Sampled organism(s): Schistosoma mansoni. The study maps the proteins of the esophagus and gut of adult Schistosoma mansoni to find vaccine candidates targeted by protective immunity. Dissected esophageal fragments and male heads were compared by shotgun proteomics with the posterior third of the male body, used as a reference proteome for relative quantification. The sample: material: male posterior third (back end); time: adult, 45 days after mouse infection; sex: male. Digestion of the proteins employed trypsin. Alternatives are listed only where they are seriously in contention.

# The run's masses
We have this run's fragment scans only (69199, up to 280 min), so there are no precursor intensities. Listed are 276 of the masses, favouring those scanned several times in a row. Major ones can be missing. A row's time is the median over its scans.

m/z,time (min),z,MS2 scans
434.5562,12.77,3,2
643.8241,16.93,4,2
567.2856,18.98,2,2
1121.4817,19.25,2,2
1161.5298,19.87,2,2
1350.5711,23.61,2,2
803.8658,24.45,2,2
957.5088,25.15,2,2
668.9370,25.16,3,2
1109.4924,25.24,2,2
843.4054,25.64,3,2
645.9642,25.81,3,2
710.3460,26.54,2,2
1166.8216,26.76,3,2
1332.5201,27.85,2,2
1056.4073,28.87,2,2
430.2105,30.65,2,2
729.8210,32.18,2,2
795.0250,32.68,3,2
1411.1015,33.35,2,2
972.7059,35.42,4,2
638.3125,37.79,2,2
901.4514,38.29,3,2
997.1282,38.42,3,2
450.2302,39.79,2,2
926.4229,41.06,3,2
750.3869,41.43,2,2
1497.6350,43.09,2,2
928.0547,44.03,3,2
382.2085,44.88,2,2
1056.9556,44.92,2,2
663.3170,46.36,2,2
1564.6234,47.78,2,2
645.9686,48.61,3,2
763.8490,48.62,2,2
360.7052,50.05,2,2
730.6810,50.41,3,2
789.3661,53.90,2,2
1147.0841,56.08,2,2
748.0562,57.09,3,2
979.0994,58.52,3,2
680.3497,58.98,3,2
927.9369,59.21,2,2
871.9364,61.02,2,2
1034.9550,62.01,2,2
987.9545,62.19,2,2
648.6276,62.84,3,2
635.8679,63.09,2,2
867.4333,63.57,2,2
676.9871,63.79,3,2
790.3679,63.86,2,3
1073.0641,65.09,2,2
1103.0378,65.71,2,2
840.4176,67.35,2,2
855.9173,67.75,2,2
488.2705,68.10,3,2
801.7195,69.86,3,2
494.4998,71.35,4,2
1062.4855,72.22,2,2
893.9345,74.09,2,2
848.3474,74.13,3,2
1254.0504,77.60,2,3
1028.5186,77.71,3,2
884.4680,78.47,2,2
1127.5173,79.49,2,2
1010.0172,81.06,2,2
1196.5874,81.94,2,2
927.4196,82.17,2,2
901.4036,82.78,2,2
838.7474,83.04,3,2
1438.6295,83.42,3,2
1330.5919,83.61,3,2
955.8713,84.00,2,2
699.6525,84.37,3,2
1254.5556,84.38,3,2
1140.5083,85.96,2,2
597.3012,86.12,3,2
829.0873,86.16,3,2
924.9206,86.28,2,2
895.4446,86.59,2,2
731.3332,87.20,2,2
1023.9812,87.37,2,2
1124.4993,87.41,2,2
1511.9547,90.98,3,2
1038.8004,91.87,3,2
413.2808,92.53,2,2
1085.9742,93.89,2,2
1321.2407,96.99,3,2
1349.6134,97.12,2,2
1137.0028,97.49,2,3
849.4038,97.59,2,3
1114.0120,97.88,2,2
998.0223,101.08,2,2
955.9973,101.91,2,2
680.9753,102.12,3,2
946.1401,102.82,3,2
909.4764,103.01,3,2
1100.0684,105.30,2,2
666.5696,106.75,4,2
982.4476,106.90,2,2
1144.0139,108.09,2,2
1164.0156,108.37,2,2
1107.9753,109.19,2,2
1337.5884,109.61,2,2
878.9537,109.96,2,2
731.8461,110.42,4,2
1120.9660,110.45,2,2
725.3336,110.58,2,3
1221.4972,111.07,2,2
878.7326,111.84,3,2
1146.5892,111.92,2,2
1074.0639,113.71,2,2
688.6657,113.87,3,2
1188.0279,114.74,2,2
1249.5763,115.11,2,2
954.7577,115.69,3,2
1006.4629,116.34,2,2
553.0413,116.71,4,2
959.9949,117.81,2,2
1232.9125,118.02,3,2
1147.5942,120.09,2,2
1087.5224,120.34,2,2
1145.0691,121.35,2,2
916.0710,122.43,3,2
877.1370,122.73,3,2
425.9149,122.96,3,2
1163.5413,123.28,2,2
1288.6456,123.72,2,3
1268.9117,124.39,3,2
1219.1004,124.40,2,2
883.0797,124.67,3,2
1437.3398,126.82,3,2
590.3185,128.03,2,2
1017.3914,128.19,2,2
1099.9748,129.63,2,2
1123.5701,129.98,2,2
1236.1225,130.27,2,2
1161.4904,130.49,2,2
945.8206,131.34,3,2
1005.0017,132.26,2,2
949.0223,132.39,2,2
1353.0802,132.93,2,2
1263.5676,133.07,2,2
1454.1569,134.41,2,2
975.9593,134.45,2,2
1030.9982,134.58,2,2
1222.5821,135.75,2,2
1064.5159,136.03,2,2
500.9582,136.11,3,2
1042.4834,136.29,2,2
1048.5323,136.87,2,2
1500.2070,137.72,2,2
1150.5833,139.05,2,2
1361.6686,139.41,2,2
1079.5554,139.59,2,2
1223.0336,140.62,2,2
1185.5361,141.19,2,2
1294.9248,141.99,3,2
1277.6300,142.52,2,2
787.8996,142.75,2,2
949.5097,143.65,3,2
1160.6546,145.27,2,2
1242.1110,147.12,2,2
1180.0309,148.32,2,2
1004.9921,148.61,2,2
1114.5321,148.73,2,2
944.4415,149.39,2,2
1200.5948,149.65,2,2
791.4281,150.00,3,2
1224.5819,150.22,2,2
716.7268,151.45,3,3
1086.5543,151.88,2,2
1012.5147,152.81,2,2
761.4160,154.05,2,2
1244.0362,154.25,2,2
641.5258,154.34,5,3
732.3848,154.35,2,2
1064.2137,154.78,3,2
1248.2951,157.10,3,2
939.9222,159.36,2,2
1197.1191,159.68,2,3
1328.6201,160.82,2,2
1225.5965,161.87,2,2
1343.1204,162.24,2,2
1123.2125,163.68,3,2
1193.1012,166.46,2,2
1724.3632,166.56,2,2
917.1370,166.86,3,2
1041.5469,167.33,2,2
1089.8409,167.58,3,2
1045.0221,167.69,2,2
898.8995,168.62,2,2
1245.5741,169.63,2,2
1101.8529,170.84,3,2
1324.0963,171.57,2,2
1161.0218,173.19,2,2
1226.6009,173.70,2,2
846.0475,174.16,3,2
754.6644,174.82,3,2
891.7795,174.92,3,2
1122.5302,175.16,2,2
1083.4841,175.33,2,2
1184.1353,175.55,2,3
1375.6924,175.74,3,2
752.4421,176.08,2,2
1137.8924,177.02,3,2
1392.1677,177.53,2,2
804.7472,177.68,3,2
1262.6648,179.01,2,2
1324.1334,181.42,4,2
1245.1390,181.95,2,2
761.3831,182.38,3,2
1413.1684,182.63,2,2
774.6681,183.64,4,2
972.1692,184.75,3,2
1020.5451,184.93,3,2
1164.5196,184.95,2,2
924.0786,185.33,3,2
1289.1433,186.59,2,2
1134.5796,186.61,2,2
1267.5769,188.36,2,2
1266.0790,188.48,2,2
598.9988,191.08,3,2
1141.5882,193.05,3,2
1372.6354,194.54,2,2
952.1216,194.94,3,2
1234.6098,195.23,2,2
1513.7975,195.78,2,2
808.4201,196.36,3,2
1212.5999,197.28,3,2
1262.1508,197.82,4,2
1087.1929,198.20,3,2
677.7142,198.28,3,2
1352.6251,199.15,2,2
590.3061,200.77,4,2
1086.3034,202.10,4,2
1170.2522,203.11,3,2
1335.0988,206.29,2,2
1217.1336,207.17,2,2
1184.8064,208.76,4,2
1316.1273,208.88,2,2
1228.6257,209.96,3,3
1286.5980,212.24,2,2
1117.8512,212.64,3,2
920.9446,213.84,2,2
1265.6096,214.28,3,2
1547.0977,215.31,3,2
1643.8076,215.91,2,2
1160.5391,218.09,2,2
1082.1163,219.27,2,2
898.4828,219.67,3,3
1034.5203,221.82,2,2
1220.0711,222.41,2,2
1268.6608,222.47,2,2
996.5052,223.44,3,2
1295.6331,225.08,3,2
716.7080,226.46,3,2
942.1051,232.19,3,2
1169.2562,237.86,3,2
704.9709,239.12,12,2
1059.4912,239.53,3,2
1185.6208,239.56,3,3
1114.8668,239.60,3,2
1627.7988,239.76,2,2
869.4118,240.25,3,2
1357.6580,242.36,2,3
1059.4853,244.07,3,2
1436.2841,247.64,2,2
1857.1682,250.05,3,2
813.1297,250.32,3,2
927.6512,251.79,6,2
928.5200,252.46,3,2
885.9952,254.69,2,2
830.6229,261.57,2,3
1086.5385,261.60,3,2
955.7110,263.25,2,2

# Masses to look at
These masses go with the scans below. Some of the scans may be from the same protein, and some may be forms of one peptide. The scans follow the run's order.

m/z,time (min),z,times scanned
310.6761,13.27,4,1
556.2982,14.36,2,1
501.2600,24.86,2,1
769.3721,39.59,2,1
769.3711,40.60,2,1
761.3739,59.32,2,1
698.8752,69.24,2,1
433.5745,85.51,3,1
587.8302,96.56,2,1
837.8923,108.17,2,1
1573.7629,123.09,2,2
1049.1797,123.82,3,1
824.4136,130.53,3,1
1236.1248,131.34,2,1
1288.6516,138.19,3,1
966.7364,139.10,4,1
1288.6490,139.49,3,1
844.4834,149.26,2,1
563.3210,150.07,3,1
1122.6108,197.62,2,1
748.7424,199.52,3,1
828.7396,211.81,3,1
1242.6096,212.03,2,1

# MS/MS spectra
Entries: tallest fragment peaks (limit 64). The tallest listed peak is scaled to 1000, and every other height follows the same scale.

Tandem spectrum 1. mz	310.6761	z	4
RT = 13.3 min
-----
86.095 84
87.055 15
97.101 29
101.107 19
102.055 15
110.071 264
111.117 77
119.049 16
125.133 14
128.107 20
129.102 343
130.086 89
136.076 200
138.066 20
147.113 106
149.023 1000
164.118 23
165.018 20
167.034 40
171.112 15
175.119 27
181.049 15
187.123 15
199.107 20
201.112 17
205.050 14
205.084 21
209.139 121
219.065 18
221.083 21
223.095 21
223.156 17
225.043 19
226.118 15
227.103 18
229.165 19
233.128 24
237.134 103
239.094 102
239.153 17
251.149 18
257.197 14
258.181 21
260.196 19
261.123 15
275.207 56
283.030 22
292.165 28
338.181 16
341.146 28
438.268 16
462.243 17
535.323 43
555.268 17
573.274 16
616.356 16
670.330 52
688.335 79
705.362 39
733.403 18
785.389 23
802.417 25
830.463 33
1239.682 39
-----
Top hit: HVKPENPYKK [99%]
Source protein: Putative titin (G4V6G9)
Annotated peaks:
129.10  y1-H2O
110.07  imm. H
136.08  imm. Y
209.14  a2
147.11  y1
237.13  b2
130.09  y1-NH3
688.34  b6-NH3
275.21  y2
535.32  y4
705.36  b6
1239.68  prec
341.15  int(PEN)
802.42  b7
785.39  b7-NH3
258.18  y2-NH3
101.11  imm. K
438.27  y3
87.06  imm. N
102.06  imm. E
257.20  y2-H2O

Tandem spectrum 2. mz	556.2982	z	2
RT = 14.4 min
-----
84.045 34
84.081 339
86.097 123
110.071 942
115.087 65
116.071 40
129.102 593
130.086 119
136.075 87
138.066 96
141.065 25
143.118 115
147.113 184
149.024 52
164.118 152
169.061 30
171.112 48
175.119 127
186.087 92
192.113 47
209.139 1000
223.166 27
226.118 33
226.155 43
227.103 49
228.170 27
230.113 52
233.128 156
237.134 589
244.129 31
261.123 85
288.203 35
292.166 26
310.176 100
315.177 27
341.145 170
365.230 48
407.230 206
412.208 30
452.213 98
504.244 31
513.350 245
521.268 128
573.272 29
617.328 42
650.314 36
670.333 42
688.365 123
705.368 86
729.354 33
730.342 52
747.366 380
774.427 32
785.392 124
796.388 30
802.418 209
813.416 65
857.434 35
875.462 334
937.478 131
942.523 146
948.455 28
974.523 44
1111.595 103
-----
Relative to scan 1, this peptide measures about 128.09 Da lighter. Shared peaks include scan 1's b2, b6, b7 and y1. Moved by the same mass: scan 1's y3 to 310.18 (y2 here), y4 to 407.23 (y3 here).
Top hit: HVKPENPYK [99%]
Source protein: Putative titin (G4V6G9)
Annotated peaks:
209.14  a2
110.07  imm. H
129.10  y1-H2O
237.13  b2
747.37  y6
84.08  imm. K-NH3
875.46  y7
802.42  b7
407.23  y3
147.11  y1
341.15  int(PEN)
233.13  int(PY-CO)
521.27  y4
785.39  b7-NH3
130.09  y1-NH3
1111.60  prec
310.18  y2
136.08  imm. Y
705.37  b6
261.12  int(PY)
730.34  y6-NH3
227.10  int(PE)
365.23  b3
974.52  y8
226.16  int(KP)
650.31  y5
84.05  imm. E-H2O
729.35  y6-H2O
774.43  a7
504.24  y4-NH3
948.46  b8-NH3
228.17  int(VK)
292.17  y2-H2O

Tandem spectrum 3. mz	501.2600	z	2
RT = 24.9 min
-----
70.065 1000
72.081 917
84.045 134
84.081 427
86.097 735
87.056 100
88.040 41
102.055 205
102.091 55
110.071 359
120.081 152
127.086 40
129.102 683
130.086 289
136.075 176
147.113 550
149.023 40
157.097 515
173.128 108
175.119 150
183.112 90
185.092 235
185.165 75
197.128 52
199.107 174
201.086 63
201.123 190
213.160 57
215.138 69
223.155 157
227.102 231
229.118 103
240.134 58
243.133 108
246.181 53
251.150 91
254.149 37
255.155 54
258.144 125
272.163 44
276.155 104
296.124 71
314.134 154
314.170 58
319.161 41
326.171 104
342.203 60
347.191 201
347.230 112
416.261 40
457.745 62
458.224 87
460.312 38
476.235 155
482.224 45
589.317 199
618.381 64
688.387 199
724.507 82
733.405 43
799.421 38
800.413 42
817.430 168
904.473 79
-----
Top hit: SPEVIEAEK [99%]
Source protein: Putative titin (G4V6G9)
Annotated peaks:
70.07  imm. P
72.08  imm. V
86.10  imm. L/I
129.10  y1-H2O
147.11  y1
157.10  a2
84.08  imm. K-NH3
130.09  y1-NH3
185.09  b2
227.10  int(PE)
102.06  imm. E
347.19  y3
688.39  y6
589.32  y5
201.12  int(EV-CO)
199.11  int(PE-CO)
817.43  y7
476.24  y4
314.13  b3
84.05  imm. E-H2O
258.14  y2-H2O
243.13  int(IE)
326.17  int(PEV)
276.16  y2
229.12  int(EV)
458.22  y4-H2O
185.17  int(VI-CO)
296.12  b3-H2O
215.14  int(IE-CO)
201.09  int(EA)
457.75  y8++
342.20  int(EVI)
314.17  int(IEA)
213.16  int(VI)
799.42  y7-H2O

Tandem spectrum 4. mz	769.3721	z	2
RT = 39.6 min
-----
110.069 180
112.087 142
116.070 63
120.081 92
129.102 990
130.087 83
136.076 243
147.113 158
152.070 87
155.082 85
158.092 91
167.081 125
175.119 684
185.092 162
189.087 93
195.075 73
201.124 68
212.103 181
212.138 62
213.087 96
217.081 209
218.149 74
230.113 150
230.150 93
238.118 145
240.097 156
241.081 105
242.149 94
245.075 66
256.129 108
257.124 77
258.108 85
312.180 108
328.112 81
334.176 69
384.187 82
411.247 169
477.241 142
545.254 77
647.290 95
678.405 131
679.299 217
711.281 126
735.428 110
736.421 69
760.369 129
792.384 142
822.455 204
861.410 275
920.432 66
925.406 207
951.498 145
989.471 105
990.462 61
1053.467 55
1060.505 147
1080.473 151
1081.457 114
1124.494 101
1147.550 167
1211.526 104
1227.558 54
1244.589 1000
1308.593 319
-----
Top hit: TKPSAQTIM[+15.9949]EMER [55%] or TKPSAQTIMEM[+15.9949]ER [45%]
Source protein: Putative titin (G4V6G9)
Annotated peaks (top candidate):
1244.59  y11-CH4SO
175.12  y1
1308.59  y11
861.41  y7-CH4SO
925.41  y7
1060.51  y9-CH4SO
112.09  imm. R-NH3
760.37  prec-H2O++
711.28  y5
989.47  y8-CH4SO
1211.53  y10
1124.49  y9
230.15  b2
158.09  y1-NH3
212.14  b2-H2O
1053.47  y8

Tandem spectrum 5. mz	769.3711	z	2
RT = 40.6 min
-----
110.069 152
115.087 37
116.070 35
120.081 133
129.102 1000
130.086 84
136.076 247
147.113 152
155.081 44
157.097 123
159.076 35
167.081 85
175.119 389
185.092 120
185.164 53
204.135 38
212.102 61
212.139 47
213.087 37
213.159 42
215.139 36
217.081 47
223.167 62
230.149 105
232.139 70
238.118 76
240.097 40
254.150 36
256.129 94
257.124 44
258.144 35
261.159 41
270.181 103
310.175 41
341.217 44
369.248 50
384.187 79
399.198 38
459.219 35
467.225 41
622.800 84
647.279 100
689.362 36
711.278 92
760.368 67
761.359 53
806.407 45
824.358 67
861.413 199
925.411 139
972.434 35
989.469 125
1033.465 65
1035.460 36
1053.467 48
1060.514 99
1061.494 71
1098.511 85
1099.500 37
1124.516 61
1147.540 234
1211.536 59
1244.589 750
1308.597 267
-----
Top hit: TKPSAQTIM[+15.9949]EMER [65%] or TKPSAQTIMEM[+15.9949]ER [35%]
Source protein: Putative titin (G4V6G9)
Annotated peaks (top candidate):
1244.59  y11-CH4SO
175.12  y1
1308.60  y11
1147.54  y10-CH4SO
861.41  y7-CH4SO
925.41  y7
989.47  y8-CH4SO
230.15  b2
647.28  y5-CH4SO
1060.51  y9-CH4SO
256.13  int(PSA)
711.28  y5
384.19  int(PSAQ)
238.12  int(PSA-H2O)
760.37  prec-H2O++
824.36  y6
1124.52  y9
1211.54  y10
1053.47  y8
212.14  b2-H2O
310.18  b3-NH3
1035.46  y8-H2O

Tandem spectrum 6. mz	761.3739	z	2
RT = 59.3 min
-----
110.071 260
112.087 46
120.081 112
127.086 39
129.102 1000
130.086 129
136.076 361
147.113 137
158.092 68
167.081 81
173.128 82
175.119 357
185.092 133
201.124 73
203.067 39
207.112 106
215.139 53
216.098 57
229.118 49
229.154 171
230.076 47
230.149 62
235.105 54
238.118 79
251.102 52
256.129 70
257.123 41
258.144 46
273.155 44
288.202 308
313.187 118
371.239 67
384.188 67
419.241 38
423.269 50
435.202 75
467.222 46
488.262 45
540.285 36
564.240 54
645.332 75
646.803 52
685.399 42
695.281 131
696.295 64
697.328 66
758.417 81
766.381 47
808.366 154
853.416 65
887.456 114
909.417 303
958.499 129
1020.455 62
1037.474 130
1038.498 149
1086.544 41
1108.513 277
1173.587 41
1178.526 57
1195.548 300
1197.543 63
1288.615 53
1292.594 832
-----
Top hit: TKPSAQTIMEMER [98%]
Source protein: Putative titin (G4V6G9)
Annotated peaks:
1292.59  y11
175.12  y1
909.42  y7
1195.55  y10
1108.51  y9
808.37  y6
695.28  y5
1037.47  y8
958.50  b9
313.19  int(KPS)
238.12  int(PSA-H2O)
435.20  y3
256.13  int(PSA)
158.09  y1-NH3
384.19  int(PSAQ)
230.15  b2
1020.46  y8-NH3
1178.53  y10-NH3
564.24  y4
646.80  y11++
112.09  imm. R-NH3

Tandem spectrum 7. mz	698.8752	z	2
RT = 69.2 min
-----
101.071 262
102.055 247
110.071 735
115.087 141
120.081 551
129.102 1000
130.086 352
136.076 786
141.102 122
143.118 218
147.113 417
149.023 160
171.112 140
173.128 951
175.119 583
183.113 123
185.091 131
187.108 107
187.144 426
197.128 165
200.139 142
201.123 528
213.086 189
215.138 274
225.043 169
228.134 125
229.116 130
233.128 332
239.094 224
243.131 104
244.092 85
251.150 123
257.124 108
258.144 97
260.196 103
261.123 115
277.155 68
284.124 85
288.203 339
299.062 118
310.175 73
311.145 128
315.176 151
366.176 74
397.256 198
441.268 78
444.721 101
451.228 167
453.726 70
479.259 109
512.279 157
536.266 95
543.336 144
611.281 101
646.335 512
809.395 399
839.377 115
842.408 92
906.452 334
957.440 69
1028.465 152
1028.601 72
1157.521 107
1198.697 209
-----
Top hit: SILDQQSIN[+0.9840]HLK [55%]
Source protein: Putative titin (G4V6G9), if the peptide is right
Annotated peaks:
129.10  y1-H2O
173.13  a2
110.07  imm. H
201.12  b2
147.11  y1
130.09  y1-NH3
101.07  imm. Q
397.26  y3
512.28  y4
183.11  b2-H2O
479.26  int(IN[+0.9840]HL)
260.20  y2
366.18  int(IN[+0.9840]H)

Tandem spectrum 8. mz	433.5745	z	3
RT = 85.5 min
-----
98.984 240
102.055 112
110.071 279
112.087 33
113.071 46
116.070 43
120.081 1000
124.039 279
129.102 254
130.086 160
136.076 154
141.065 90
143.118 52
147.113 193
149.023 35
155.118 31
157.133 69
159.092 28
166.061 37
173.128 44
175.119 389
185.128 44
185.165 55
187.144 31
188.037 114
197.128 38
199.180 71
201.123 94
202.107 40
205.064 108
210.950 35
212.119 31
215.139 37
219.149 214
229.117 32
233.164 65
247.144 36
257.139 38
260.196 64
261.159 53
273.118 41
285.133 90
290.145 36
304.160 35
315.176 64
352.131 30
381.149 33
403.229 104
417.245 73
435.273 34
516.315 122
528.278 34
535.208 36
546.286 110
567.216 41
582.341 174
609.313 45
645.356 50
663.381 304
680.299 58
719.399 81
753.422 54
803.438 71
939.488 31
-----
Top hit: unknown

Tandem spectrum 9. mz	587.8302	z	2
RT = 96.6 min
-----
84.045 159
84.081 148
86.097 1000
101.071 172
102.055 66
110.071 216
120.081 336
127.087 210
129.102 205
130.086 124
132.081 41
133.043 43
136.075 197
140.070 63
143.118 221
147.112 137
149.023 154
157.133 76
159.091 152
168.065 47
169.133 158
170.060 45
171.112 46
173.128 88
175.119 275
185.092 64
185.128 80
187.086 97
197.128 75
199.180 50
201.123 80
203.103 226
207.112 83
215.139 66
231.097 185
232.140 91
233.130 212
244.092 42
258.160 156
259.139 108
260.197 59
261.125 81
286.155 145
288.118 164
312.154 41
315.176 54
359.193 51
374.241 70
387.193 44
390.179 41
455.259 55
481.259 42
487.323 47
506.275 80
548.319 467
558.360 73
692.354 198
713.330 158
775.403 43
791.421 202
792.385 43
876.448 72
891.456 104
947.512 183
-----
Top hit: M[+15.9949]LDQLALNLK [99%]
Source protein: Putative titin (G4V6G9)
Annotated peaks:
86.10  imm. L/I
233.13  a2
129.10  y1-H2O
101.07  imm. Q
84.05  imm. Q-NH3
84.08  imm. K-NH3
147.11  y1
130.09  y1-NH3
261.13  b2
197.13  b2-CH4SO
558.36  y5
374.24  y3
260.20  y2
487.32  y4
312.15  b3-CH4SO

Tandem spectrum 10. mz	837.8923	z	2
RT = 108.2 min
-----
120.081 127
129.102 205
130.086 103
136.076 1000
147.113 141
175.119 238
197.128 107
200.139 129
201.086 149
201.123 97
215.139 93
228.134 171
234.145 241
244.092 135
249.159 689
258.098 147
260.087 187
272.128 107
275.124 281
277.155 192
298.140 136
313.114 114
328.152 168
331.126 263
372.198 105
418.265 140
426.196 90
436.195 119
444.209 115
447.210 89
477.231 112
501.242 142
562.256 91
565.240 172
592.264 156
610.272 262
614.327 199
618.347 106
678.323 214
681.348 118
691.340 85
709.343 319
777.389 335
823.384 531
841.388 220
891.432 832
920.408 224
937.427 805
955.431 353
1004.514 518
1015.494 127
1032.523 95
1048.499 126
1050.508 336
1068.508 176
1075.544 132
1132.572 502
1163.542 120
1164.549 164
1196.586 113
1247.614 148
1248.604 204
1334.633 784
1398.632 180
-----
Top hit: IYSDGAINYLEM[+15.9949]NR [99%]
Source protein: Putative titin (G4V6G9)
Annotated peaks:
136.08  imm. Y
891.43  y7-CH4SO
937.43  y7-H2O
1334.63  y12-CH4SO
249.16  a2
823.38  y6-H2O
1004.51  y8-CH4SO
1132.57  y10-CH4SO
955.43  y7
1050.51  y8-H2O
777.39  y6-CH4SO
331.13  int(SDGA)
175.12  y1
841.39  y6
678.32  y5
614.33  y5-CH4SO
277.16  b2
260.09  int(SDG)
1398.63  y12
1068.51  y8
565.24  y4
501.24  y4-CH4SO
244.09  int(DGA)
436.20  y3
372.20  y3-CH4SO

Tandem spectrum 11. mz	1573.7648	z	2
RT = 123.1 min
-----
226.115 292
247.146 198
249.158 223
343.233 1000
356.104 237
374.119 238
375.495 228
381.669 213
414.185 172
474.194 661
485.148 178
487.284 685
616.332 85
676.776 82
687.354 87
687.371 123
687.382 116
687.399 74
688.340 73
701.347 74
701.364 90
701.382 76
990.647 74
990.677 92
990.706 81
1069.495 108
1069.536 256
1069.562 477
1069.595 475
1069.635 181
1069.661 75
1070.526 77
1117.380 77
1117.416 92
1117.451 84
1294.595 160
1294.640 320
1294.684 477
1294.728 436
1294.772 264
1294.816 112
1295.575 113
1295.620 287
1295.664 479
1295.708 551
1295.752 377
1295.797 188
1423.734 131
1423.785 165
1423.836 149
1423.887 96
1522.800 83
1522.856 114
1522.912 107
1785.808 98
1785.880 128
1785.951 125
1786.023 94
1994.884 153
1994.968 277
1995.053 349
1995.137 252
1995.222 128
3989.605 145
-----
Top hit: YIEDEEVDSAPNFDVKPQPATIAEGSPVK via the M+1 peak [70%] or YIEDEEVDSAPNFDVKPQ[+0.9840]PATIAEGSPVK [20%]
Source protein: Putative titin (G4V6G9)
Annotated peaks (top candidate):
343.23  y3
487.28  y5
474.19  int(PNFD)
1294.68  y13
1069.60  y11
1995.05  y19
374.12  int(EDE)
249.16  a2
687.37  y7
701.36  int(PNFDVK)
616.33  y6

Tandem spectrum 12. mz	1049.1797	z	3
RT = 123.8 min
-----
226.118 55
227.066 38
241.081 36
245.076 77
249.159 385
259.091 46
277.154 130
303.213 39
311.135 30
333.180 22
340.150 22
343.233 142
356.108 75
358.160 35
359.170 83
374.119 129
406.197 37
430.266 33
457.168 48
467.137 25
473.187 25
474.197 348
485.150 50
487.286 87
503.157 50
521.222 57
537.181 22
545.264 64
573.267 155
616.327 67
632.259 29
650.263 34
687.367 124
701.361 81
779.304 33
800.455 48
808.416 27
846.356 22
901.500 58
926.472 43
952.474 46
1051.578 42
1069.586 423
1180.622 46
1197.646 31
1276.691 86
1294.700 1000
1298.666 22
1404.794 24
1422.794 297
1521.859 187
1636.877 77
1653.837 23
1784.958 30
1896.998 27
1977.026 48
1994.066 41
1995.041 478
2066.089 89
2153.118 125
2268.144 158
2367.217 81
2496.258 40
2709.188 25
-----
Top hit: YIEDEEVDSAPNFDVKPQPATIAEGSPVK [99%]
Source protein: Putative titin (G4V6G9)
Annotated peaks:
1294.70  y13
1995.04  y19
1069.59  y11
249.16  a2
474.20  int(PNFD)
1422.79  y14
1521.86  y15
2268.14  y22
573.27  int(PNFDV)
343.23  y3
277.15  b2
374.12  int(EDE)
2153.12  y21
687.37  y7
2066.09  y20
487.29  y5
1276.69  y13-H2O
359.17  int(PNF)
701.36  int(PNFDVK)
2367.22  y23
1636.88  y16
245.08  int(ED)
356.11  int(EDE-H2O)
616.33  y6
901.50  y9
521.22  b4
226.12  int(PQ)
503.16  int(EDEE)
800.46  y8
1977.03  y19-H2O
1180.62  y12-NH3
259.09  int(EE)
1051.58  y11-H2O
2496.26  y24
227.07  int(ED-H2O)
406.20  b3
241.08  int(EE-H2O)
358.16  int(IED)
650.26  b5
779.30  b6
430.27  y4
1197.65  y12
632.26  b5-H2O
473.19  int(DEEV)
1404.79  y14-H2O
340.15  int(IED-H2O)

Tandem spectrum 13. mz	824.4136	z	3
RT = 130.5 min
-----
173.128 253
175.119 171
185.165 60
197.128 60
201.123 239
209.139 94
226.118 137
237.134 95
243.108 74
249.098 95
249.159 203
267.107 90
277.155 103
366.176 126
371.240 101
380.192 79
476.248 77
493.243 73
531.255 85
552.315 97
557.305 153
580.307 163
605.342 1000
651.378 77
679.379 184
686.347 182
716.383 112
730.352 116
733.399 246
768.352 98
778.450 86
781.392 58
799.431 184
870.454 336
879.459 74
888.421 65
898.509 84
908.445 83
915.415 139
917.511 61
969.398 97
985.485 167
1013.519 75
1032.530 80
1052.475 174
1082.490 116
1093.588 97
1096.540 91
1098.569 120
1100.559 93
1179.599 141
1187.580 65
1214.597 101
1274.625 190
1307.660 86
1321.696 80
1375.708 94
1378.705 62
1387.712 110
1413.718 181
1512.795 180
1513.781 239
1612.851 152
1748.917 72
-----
Top hit: SAPQFTQQPVISSSDVLEGEPVR [90%]
Source protein: Putative titin (G4V6G9)
Annotated peaks:
1274.63  y12
799.43  y7
686.35  y6
175.12  y1
557.31  y5
366.18  b4-H2O
730.35  int(PQFTQQ)
1387.71  y13
371.24  y3
1100.56  y10
531.26  b5
1013.52  y9
1187.58  y11
888.42  b8

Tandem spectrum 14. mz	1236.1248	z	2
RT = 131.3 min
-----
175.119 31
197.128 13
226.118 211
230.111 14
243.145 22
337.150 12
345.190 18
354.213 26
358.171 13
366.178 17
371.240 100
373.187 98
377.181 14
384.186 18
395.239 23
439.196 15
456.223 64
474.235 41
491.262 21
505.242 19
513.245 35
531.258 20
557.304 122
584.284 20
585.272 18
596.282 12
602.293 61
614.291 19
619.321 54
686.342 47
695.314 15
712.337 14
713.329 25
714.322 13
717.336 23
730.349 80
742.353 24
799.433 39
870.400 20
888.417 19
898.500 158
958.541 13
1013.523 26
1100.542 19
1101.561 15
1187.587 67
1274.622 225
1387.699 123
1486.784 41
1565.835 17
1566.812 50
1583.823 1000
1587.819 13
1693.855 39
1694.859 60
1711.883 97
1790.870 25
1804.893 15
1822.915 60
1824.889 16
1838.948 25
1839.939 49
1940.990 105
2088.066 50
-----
Same neutral mass as scan 13, in a different charge state. The peaks in common include scan 13's y3, y5, y6, y7, y9, y11, y12 and y13.
Top hit: SAPQFTQQPVISSSDVLEGEPVR [99%]
Source protein: Putative titin (G4V6G9)
Annotated peaks:
1583.82  y15
1274.62  y12
226.12  int(PQ)
898.50  y8
1387.70  y13
557.30  y5
1940.99  y18
371.24  y3
373.19  int(PQF)
1711.88  y16
730.35  int(PQFTQQ)
1187.59  y11
602.29  int(PQFTQ)
1694.86  y16-NH3
1822.92  y17-NH3
1566.81  y15-NH3
2088.07  y19
1839.94  y17
686.34  y6
474.24  int(PQFT)
1486.78  y14
1693.86  y16-H2O
799.43  y7
513.25  b5-H2O
175.12  y1
1013.52  y9
354.21  y3-NH3
742.35  b7-H2O
870.40  b8-H2O
531.26  b5
614.29  b6-H2O
888.42  b8
505.24  int(QFTQ)
384.19  b4
366.18  b4-H2O
377.18  int(QFT)
230.11  int(TQ)
197.13  int(PV)
358.17  int(TQQ)

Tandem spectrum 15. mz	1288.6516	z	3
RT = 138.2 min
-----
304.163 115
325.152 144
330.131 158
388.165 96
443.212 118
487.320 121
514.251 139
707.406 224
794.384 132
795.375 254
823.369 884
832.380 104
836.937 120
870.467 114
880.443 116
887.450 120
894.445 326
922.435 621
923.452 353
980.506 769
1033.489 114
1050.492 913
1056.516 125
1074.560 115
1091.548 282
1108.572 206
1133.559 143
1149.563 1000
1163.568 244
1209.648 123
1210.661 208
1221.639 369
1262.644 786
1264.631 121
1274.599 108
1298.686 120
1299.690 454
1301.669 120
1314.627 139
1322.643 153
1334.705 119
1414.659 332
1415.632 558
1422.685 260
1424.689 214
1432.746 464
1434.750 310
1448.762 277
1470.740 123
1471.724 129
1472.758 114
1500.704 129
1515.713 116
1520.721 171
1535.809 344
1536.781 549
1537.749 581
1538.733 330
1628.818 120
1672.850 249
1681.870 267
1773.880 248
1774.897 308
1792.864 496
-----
Top hit: AGQVESNHVQVLC[+57.0215]NPSASVITHSNLLQGSEGYNLIK [90%]
Source protein: Putative titin (G4V6G9)
Annotated peaks:
1149.56  b11
1050.49  b10
823.37  b8
1262.64  b12
980.51  y9
922.44  b9
1221.64  y11
1535.81  y14
894.45  a9
1774.90  y16 isotope
1091.55  y10-NH3
1448.76  y13
1681.87  y31-NH3++
1422.69  b13
795.38  a8
1672.85  y15
1773.88  y16
707.41  y6
1108.57  y10
487.32  y4
836.94  y15++
887.45  y16++
1301.67  y24++
1334.71  y12
1033.49  b10-NH3
388.17  int(LC[+57.0215]N)

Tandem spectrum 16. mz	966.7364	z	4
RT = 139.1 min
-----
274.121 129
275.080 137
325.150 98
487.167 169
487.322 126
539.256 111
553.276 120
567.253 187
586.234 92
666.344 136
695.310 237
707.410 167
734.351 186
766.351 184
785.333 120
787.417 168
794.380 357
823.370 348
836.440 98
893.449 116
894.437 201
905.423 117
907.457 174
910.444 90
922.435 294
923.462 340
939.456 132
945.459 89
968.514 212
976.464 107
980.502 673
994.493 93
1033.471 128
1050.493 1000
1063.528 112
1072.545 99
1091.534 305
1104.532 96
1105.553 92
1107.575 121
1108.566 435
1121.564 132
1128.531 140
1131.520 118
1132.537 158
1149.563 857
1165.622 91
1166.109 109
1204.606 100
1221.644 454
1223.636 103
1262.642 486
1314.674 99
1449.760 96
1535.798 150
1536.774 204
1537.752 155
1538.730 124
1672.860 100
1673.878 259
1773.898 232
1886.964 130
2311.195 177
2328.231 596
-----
Same neutral mass as scan 15, at another charge. The peaks in common include that scan's y4, y6, y9, y10, y11, y14, y15 and y16.
Top hit: AGQVESNHVQVLC[+57.0215]NPSASVITHSNLLQGSEGYNLIK [90%]
Source protein: Putative titin (G4V6G9)
Annotated peaks:
1050.49  b10
1149.56  b11
980.50  y9
2328.23  y22
1262.64  b12
1221.64  y11
1108.57  y10
823.37  b8
1091.53  y10-NH3
922.44  b9
1773.90  y16
894.44  a9
2311.20  y22-NH3
707.41  y6
1132.54  b11-NH3
1535.80  y14
275.08  int(C[+57.0215]N)
1121.56  a11
274.12  int(LC[+57.0215])
1033.47  b10-NH3
487.32  y4
1107.58  y21-NH3++
1204.61  y11-NH3
1672.86  y15
836.44  y7

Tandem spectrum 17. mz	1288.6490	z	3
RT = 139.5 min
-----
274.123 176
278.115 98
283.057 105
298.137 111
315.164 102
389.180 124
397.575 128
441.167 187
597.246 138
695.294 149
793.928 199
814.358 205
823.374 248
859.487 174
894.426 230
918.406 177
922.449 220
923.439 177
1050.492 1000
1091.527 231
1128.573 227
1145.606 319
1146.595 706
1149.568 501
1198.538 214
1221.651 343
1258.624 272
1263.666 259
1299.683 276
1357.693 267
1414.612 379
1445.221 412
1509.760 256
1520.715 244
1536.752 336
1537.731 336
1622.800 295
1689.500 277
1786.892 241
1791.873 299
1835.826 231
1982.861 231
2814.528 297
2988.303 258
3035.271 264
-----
Same precursor as scan 15. Shared peaks include that scan's b8, b9, b10, b11 and y11.
Top hit: AGQVESNHVQVLC[+57.0215]NPSASVITHSNLLQGSEGYNLIK [60%]
Source protein: Putative titin (G4V6G9), if the peptide is right
Annotated peaks:
1050.49  b10
1149.57  b11
1221.65  y11
1536.75  b14
1791.87  b17
823.37  b8
1091.53  y10-NH3
922.45  b9

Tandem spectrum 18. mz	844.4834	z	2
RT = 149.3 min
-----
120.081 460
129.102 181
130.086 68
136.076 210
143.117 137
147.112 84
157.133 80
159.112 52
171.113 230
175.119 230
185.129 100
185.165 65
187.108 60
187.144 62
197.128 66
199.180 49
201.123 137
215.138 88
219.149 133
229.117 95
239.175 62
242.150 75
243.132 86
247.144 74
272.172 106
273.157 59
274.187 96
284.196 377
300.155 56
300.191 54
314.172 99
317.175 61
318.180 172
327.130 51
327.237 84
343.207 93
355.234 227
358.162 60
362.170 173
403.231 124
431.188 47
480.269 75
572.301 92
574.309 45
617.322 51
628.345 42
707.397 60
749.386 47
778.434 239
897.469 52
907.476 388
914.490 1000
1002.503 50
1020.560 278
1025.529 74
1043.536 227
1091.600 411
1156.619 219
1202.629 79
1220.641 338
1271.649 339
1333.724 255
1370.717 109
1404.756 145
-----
Top hit: GLLAIEAIEANLHAPR [90%]
Source protein: Putative titin (G4V6G9)
Annotated peaks:
1091.60  y10
907.48  y8
284.20  b3
1220.64  y11
1020.56  y9
1333.72  y12
778.43  y7
175.12  y1
171.11  b2
355.23  b4
1404.76  y13
143.12  a2
272.17  y2
314.17  int(AIE)
343.21  y3
327.24  a4
1202.63  y11-H2O
480.27  y4
707.40  y6

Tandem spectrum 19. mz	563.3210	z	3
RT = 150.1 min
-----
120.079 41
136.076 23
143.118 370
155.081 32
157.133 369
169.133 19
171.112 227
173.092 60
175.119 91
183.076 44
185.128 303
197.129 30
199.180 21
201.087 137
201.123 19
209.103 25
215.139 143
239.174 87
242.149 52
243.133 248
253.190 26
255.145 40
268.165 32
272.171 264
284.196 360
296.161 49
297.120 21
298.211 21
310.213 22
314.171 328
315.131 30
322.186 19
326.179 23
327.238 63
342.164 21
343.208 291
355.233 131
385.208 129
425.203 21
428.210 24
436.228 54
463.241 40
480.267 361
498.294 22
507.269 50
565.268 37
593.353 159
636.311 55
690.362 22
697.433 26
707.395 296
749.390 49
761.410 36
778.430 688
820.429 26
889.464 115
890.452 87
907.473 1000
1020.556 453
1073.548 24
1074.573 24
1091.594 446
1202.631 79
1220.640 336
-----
The same neutral mass as scan 18, in a different charge state. Recurring here: that scan's y3, y4, y6, y7, y8, y9, y10 and y11.
Top hit: GLLAIEAIEANLHAPR [99%]
Source protein: Putative titin (G4V6G9)
Annotated peaks:
907.47  y8
778.43  y7
1020.56  y9
1091.59  y10
143.12  a2
157.13  int(LA-CO)
480.27  y4
284.20  b3
1220.64  y11
314.17  int(AIE)
185.13  int(LA)
707.40  y6
343.21  y3
272.17  y2
243.13  int(IE)
171.11  b2
593.35  y5
215.14  int(IE-CO)
201.09  int(EA)
355.23  b4
385.21  int(AIEA)
889.46  y8-H2O
175.12  y1
890.45  y8-NH3
1202.63  y11-H2O
327.24  a4
173.09  int(EA-CO)
436.23  int(ANLH)
296.16  int(AIE-H2O)
183.08  int(EA-H2O)
255.15  y2-NH3
463.24  y4-NH3
761.41  y7-NH3
315.13  int(EAN)
209.10  int(HA)
1074.57  y10-NH3
428.21  int(IEAN)
326.18  y3-NH3
690.36  y6-NH3
298.21  int(LLA)
297.12  int(EAN-H2O)
322.19  int(LHA)

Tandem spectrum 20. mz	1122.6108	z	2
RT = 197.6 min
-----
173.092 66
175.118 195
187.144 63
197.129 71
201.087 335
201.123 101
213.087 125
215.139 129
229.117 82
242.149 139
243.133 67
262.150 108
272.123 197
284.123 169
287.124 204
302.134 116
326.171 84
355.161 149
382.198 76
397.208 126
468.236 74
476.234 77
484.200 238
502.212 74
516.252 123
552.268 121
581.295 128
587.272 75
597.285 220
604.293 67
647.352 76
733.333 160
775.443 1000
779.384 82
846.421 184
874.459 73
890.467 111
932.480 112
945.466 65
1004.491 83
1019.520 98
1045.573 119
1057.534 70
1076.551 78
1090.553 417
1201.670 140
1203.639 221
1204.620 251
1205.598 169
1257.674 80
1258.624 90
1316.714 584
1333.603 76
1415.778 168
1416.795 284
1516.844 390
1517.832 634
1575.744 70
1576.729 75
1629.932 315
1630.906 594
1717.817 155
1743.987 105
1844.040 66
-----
Top hit: AEAETILTVLLAEDFRPDLK [99%]
Source protein: Putative titin (G4V6G9)
Annotated peaks:
775.44  y6
1316.71  y11
1090.55  y9
1516.84  y13
201.09  b2
1629.93  y14
484.20  b5-H2O
1203.64  y10
597.29  b6-H2O
272.12  b3
284.12  int(AET-H2O)
1415.78  y12
215.14  int(TI)
213.09  int(PD)
516.25  int(DFRP)
302.13  int(AET)
890.47  y7
201.12  int(TV)
1019.52  y8
326.17  int(PDL)
229.12  int(DL)
502.21  b5
197.13  int(TI-H2O)
173.09  a2
1844.04  y16
187.14  int(TI-CO)

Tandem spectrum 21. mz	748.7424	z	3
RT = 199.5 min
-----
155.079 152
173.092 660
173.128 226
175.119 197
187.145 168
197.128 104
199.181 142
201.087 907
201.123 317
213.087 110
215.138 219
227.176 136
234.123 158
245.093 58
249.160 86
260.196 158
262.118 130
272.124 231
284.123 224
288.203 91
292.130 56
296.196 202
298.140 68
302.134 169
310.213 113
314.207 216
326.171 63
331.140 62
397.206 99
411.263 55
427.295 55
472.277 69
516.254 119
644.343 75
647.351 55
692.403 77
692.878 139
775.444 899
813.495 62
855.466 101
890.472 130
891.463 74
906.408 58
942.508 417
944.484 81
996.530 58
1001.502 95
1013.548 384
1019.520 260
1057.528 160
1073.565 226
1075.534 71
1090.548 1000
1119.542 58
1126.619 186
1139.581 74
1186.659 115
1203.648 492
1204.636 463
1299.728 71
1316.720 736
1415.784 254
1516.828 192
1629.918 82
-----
The same neutral mass as scan 20, in a different charge state, but 2 min later. Recurring here: that scan's y6, y7, y8, y9, y11, y12, y13 and y14.
Top hit: AEAETILTVLLAEDFRPDLK [99%]
Source protein: Putative titin (G4V6G9)
Annotated peaks:
1090.55  y9
201.09  b2
775.44  y6
1316.72  y11
173.09  a2
201.12  int(TV)
1019.52  y8
1415.78  y12
272.12  b3
173.13  int(TV-CO)
284.12  int(AET-H2O)
215.14  int(TI)
314.21  int(LTV)
296.20  int(LTV-H2O)
1516.83  y13
302.13  int(AET)
187.15  int(TI-CO)
260.20  y2
199.18  int(IL-CO)
227.18  int(IL)
890.47  y7
516.25  int(DFRP)
213.09  int(PD)
197.13  int(TI-H2O)
1001.50  y8-H2O
1629.92  y14
472.28  y4
326.17  int(PDL)

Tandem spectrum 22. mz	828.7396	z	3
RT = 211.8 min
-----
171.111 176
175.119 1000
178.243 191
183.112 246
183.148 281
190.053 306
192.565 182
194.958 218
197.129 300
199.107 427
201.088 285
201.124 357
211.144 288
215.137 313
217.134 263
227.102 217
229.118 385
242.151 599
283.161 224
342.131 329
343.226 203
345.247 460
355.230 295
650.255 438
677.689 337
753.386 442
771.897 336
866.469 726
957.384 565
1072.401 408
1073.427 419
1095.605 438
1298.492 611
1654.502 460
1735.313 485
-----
Top hit: GLAILDLLYTIPEDSGEYWC[+57.0215]R [90%]
Source protein: Putative titin (G4V6G9)
Annotated peaks:
175.12  y1
1298.49  y10
242.15  b3
957.38  y7
1072.40  y8
355.23  b4
171.11  b2

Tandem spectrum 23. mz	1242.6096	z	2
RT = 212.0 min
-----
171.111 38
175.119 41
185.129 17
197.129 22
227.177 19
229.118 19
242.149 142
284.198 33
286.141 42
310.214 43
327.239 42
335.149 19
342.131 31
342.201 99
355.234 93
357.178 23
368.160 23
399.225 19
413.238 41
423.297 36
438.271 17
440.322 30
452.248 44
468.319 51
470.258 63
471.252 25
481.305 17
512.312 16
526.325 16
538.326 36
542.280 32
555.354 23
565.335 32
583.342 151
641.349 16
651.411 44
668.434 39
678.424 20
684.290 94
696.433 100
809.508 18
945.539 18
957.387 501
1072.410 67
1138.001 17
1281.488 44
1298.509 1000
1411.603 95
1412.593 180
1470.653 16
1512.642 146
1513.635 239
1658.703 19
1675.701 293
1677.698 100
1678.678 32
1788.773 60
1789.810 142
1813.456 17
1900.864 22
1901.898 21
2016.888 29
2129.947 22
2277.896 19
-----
The same neutral mass as scan 22, at another charge and at about the same time. Recurring here: scan 22's b2, b3, b4, y1, y7, y8 and y10.
Top hit: GLAILDLLYTIPEDSGEYWC[+57.0215]R [99%]
Source protein: Putative titin (G4V6G9)
Annotated peaks:
1298.51  y10
957.39  y7
1675.70  y13
1513.64  y12 isotope
583.34  b6
1512.64  y12
242.15  b3
696.43  b7
342.20  int(ILD)
1411.60  y11
684.29  y4
355.23  b4
1072.41  y8
1788.77  y14
468.32  b5
1281.49  y10-NH3
327.24  a4
175.12  y1
413.24  int(AILD)
668.43  a7
171.11  b2
565.34  b6-H2O
342.13  int(PED)
440.32  a5
2016.89  y16
2129.95  y17
1901.90  y15
678.42  b7-H2O
1658.70  y13-NH3
229.12  int(LD)
335.15  y2
227.18  int(IL)
809.51  b8
185.13  int(LA)

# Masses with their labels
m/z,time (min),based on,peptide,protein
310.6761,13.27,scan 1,HVKPENPYKK,Putative titin (G4V6G9)
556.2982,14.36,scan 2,HVKPENPYK,Putative titin (G4V6G9)
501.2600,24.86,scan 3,SPEVIEAEK,Putative titin (G4V6G9)
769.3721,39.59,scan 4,TKPSAQTIM[+15.9949]EMER (site uncertain),Putative titin (G4V6G9)
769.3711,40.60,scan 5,TKPSAQTIM[+15.9949]EMER (site uncertain),Putative titin (G4V6G9)
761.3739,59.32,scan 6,TKPSAQTIMEMER,Putative titin (G4V6G9)
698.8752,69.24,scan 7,SILDQQSIN[+0.9840]HLK (uncertain),"Putative titin (G4V6G9), if the peptide is right"
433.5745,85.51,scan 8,no label,-
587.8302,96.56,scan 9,M[+15.9949]LDQLALNLK,Putative titin (G4V6G9)
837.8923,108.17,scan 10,IYSDGAINYLEM[+15.9949]NR,Putative titin (G4V6G9)
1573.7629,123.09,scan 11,YIEDEEVDSAPNFDVKPQPATIAEGSPVK via the M+1 peak (uncertain),Putative titin (G4V6G9)
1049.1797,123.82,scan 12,YIEDEEVDSAPNFDVKPQPATIAEGSPVK,Putative titin (G4V6G9)
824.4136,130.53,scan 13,SAPQFTQQPVISSSDVLEGEPVR,Putative titin (G4V6G9)
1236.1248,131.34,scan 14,SAPQFTQQPVISSSDVLEGEPVR,Putative titin (G4V6G9)
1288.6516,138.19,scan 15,AGQVESNHVQVLC[+57.0215]NPSASVITHSNLLQGSEGYNLIK,Putative titin (G4V6G9)
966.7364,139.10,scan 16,AGQVESNHVQVLC[+57.0215]NPSASVITHSNLLQGSEGYNLIK,Putative titin (G4V6G9)
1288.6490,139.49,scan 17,AGQVESNHVQVLC[+57.0215]NPSASVITHSNLLQGSEGYNLIK (uncertain),"Putative titin (G4V6G9), if the peptide is right"
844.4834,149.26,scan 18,GLLAIEAIEANLHAPR,Putative titin (G4V6G9)
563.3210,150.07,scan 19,GLLAIEAIEANLHAPR,Putative titin (G4V6G9)
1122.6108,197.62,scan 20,AEAETILTVLLAEDFRPDLK,Putative titin (G4V6G9)
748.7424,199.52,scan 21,AEAETILTVLLAEDFRPDLK,Putative titin (G4V6G9)
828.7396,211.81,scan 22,GLAILDLLYTIPEDSGEYWC[+57.0215]R,Putative titin (G4V6G9)
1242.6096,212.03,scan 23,GLAILDLLYTIPEDSGEYWC[+57.0215]R,Putative titin (G4V6G9)

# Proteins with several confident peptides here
- Scans 1, 2, 3, 4, 5, 6, 9, 10, 11, 12, 13, 14, 15, 16, 18, 19, 20, 21, 22 and 23: 12 peptides of Putative titin (G4V6G9). These scans cover residues 150-172, 402-417, 486-506, 511-546, 561-589, 619-632, 653-682, 702-714 and 725-743 of its 760 residues. Scans 7 and 17 may belong here too.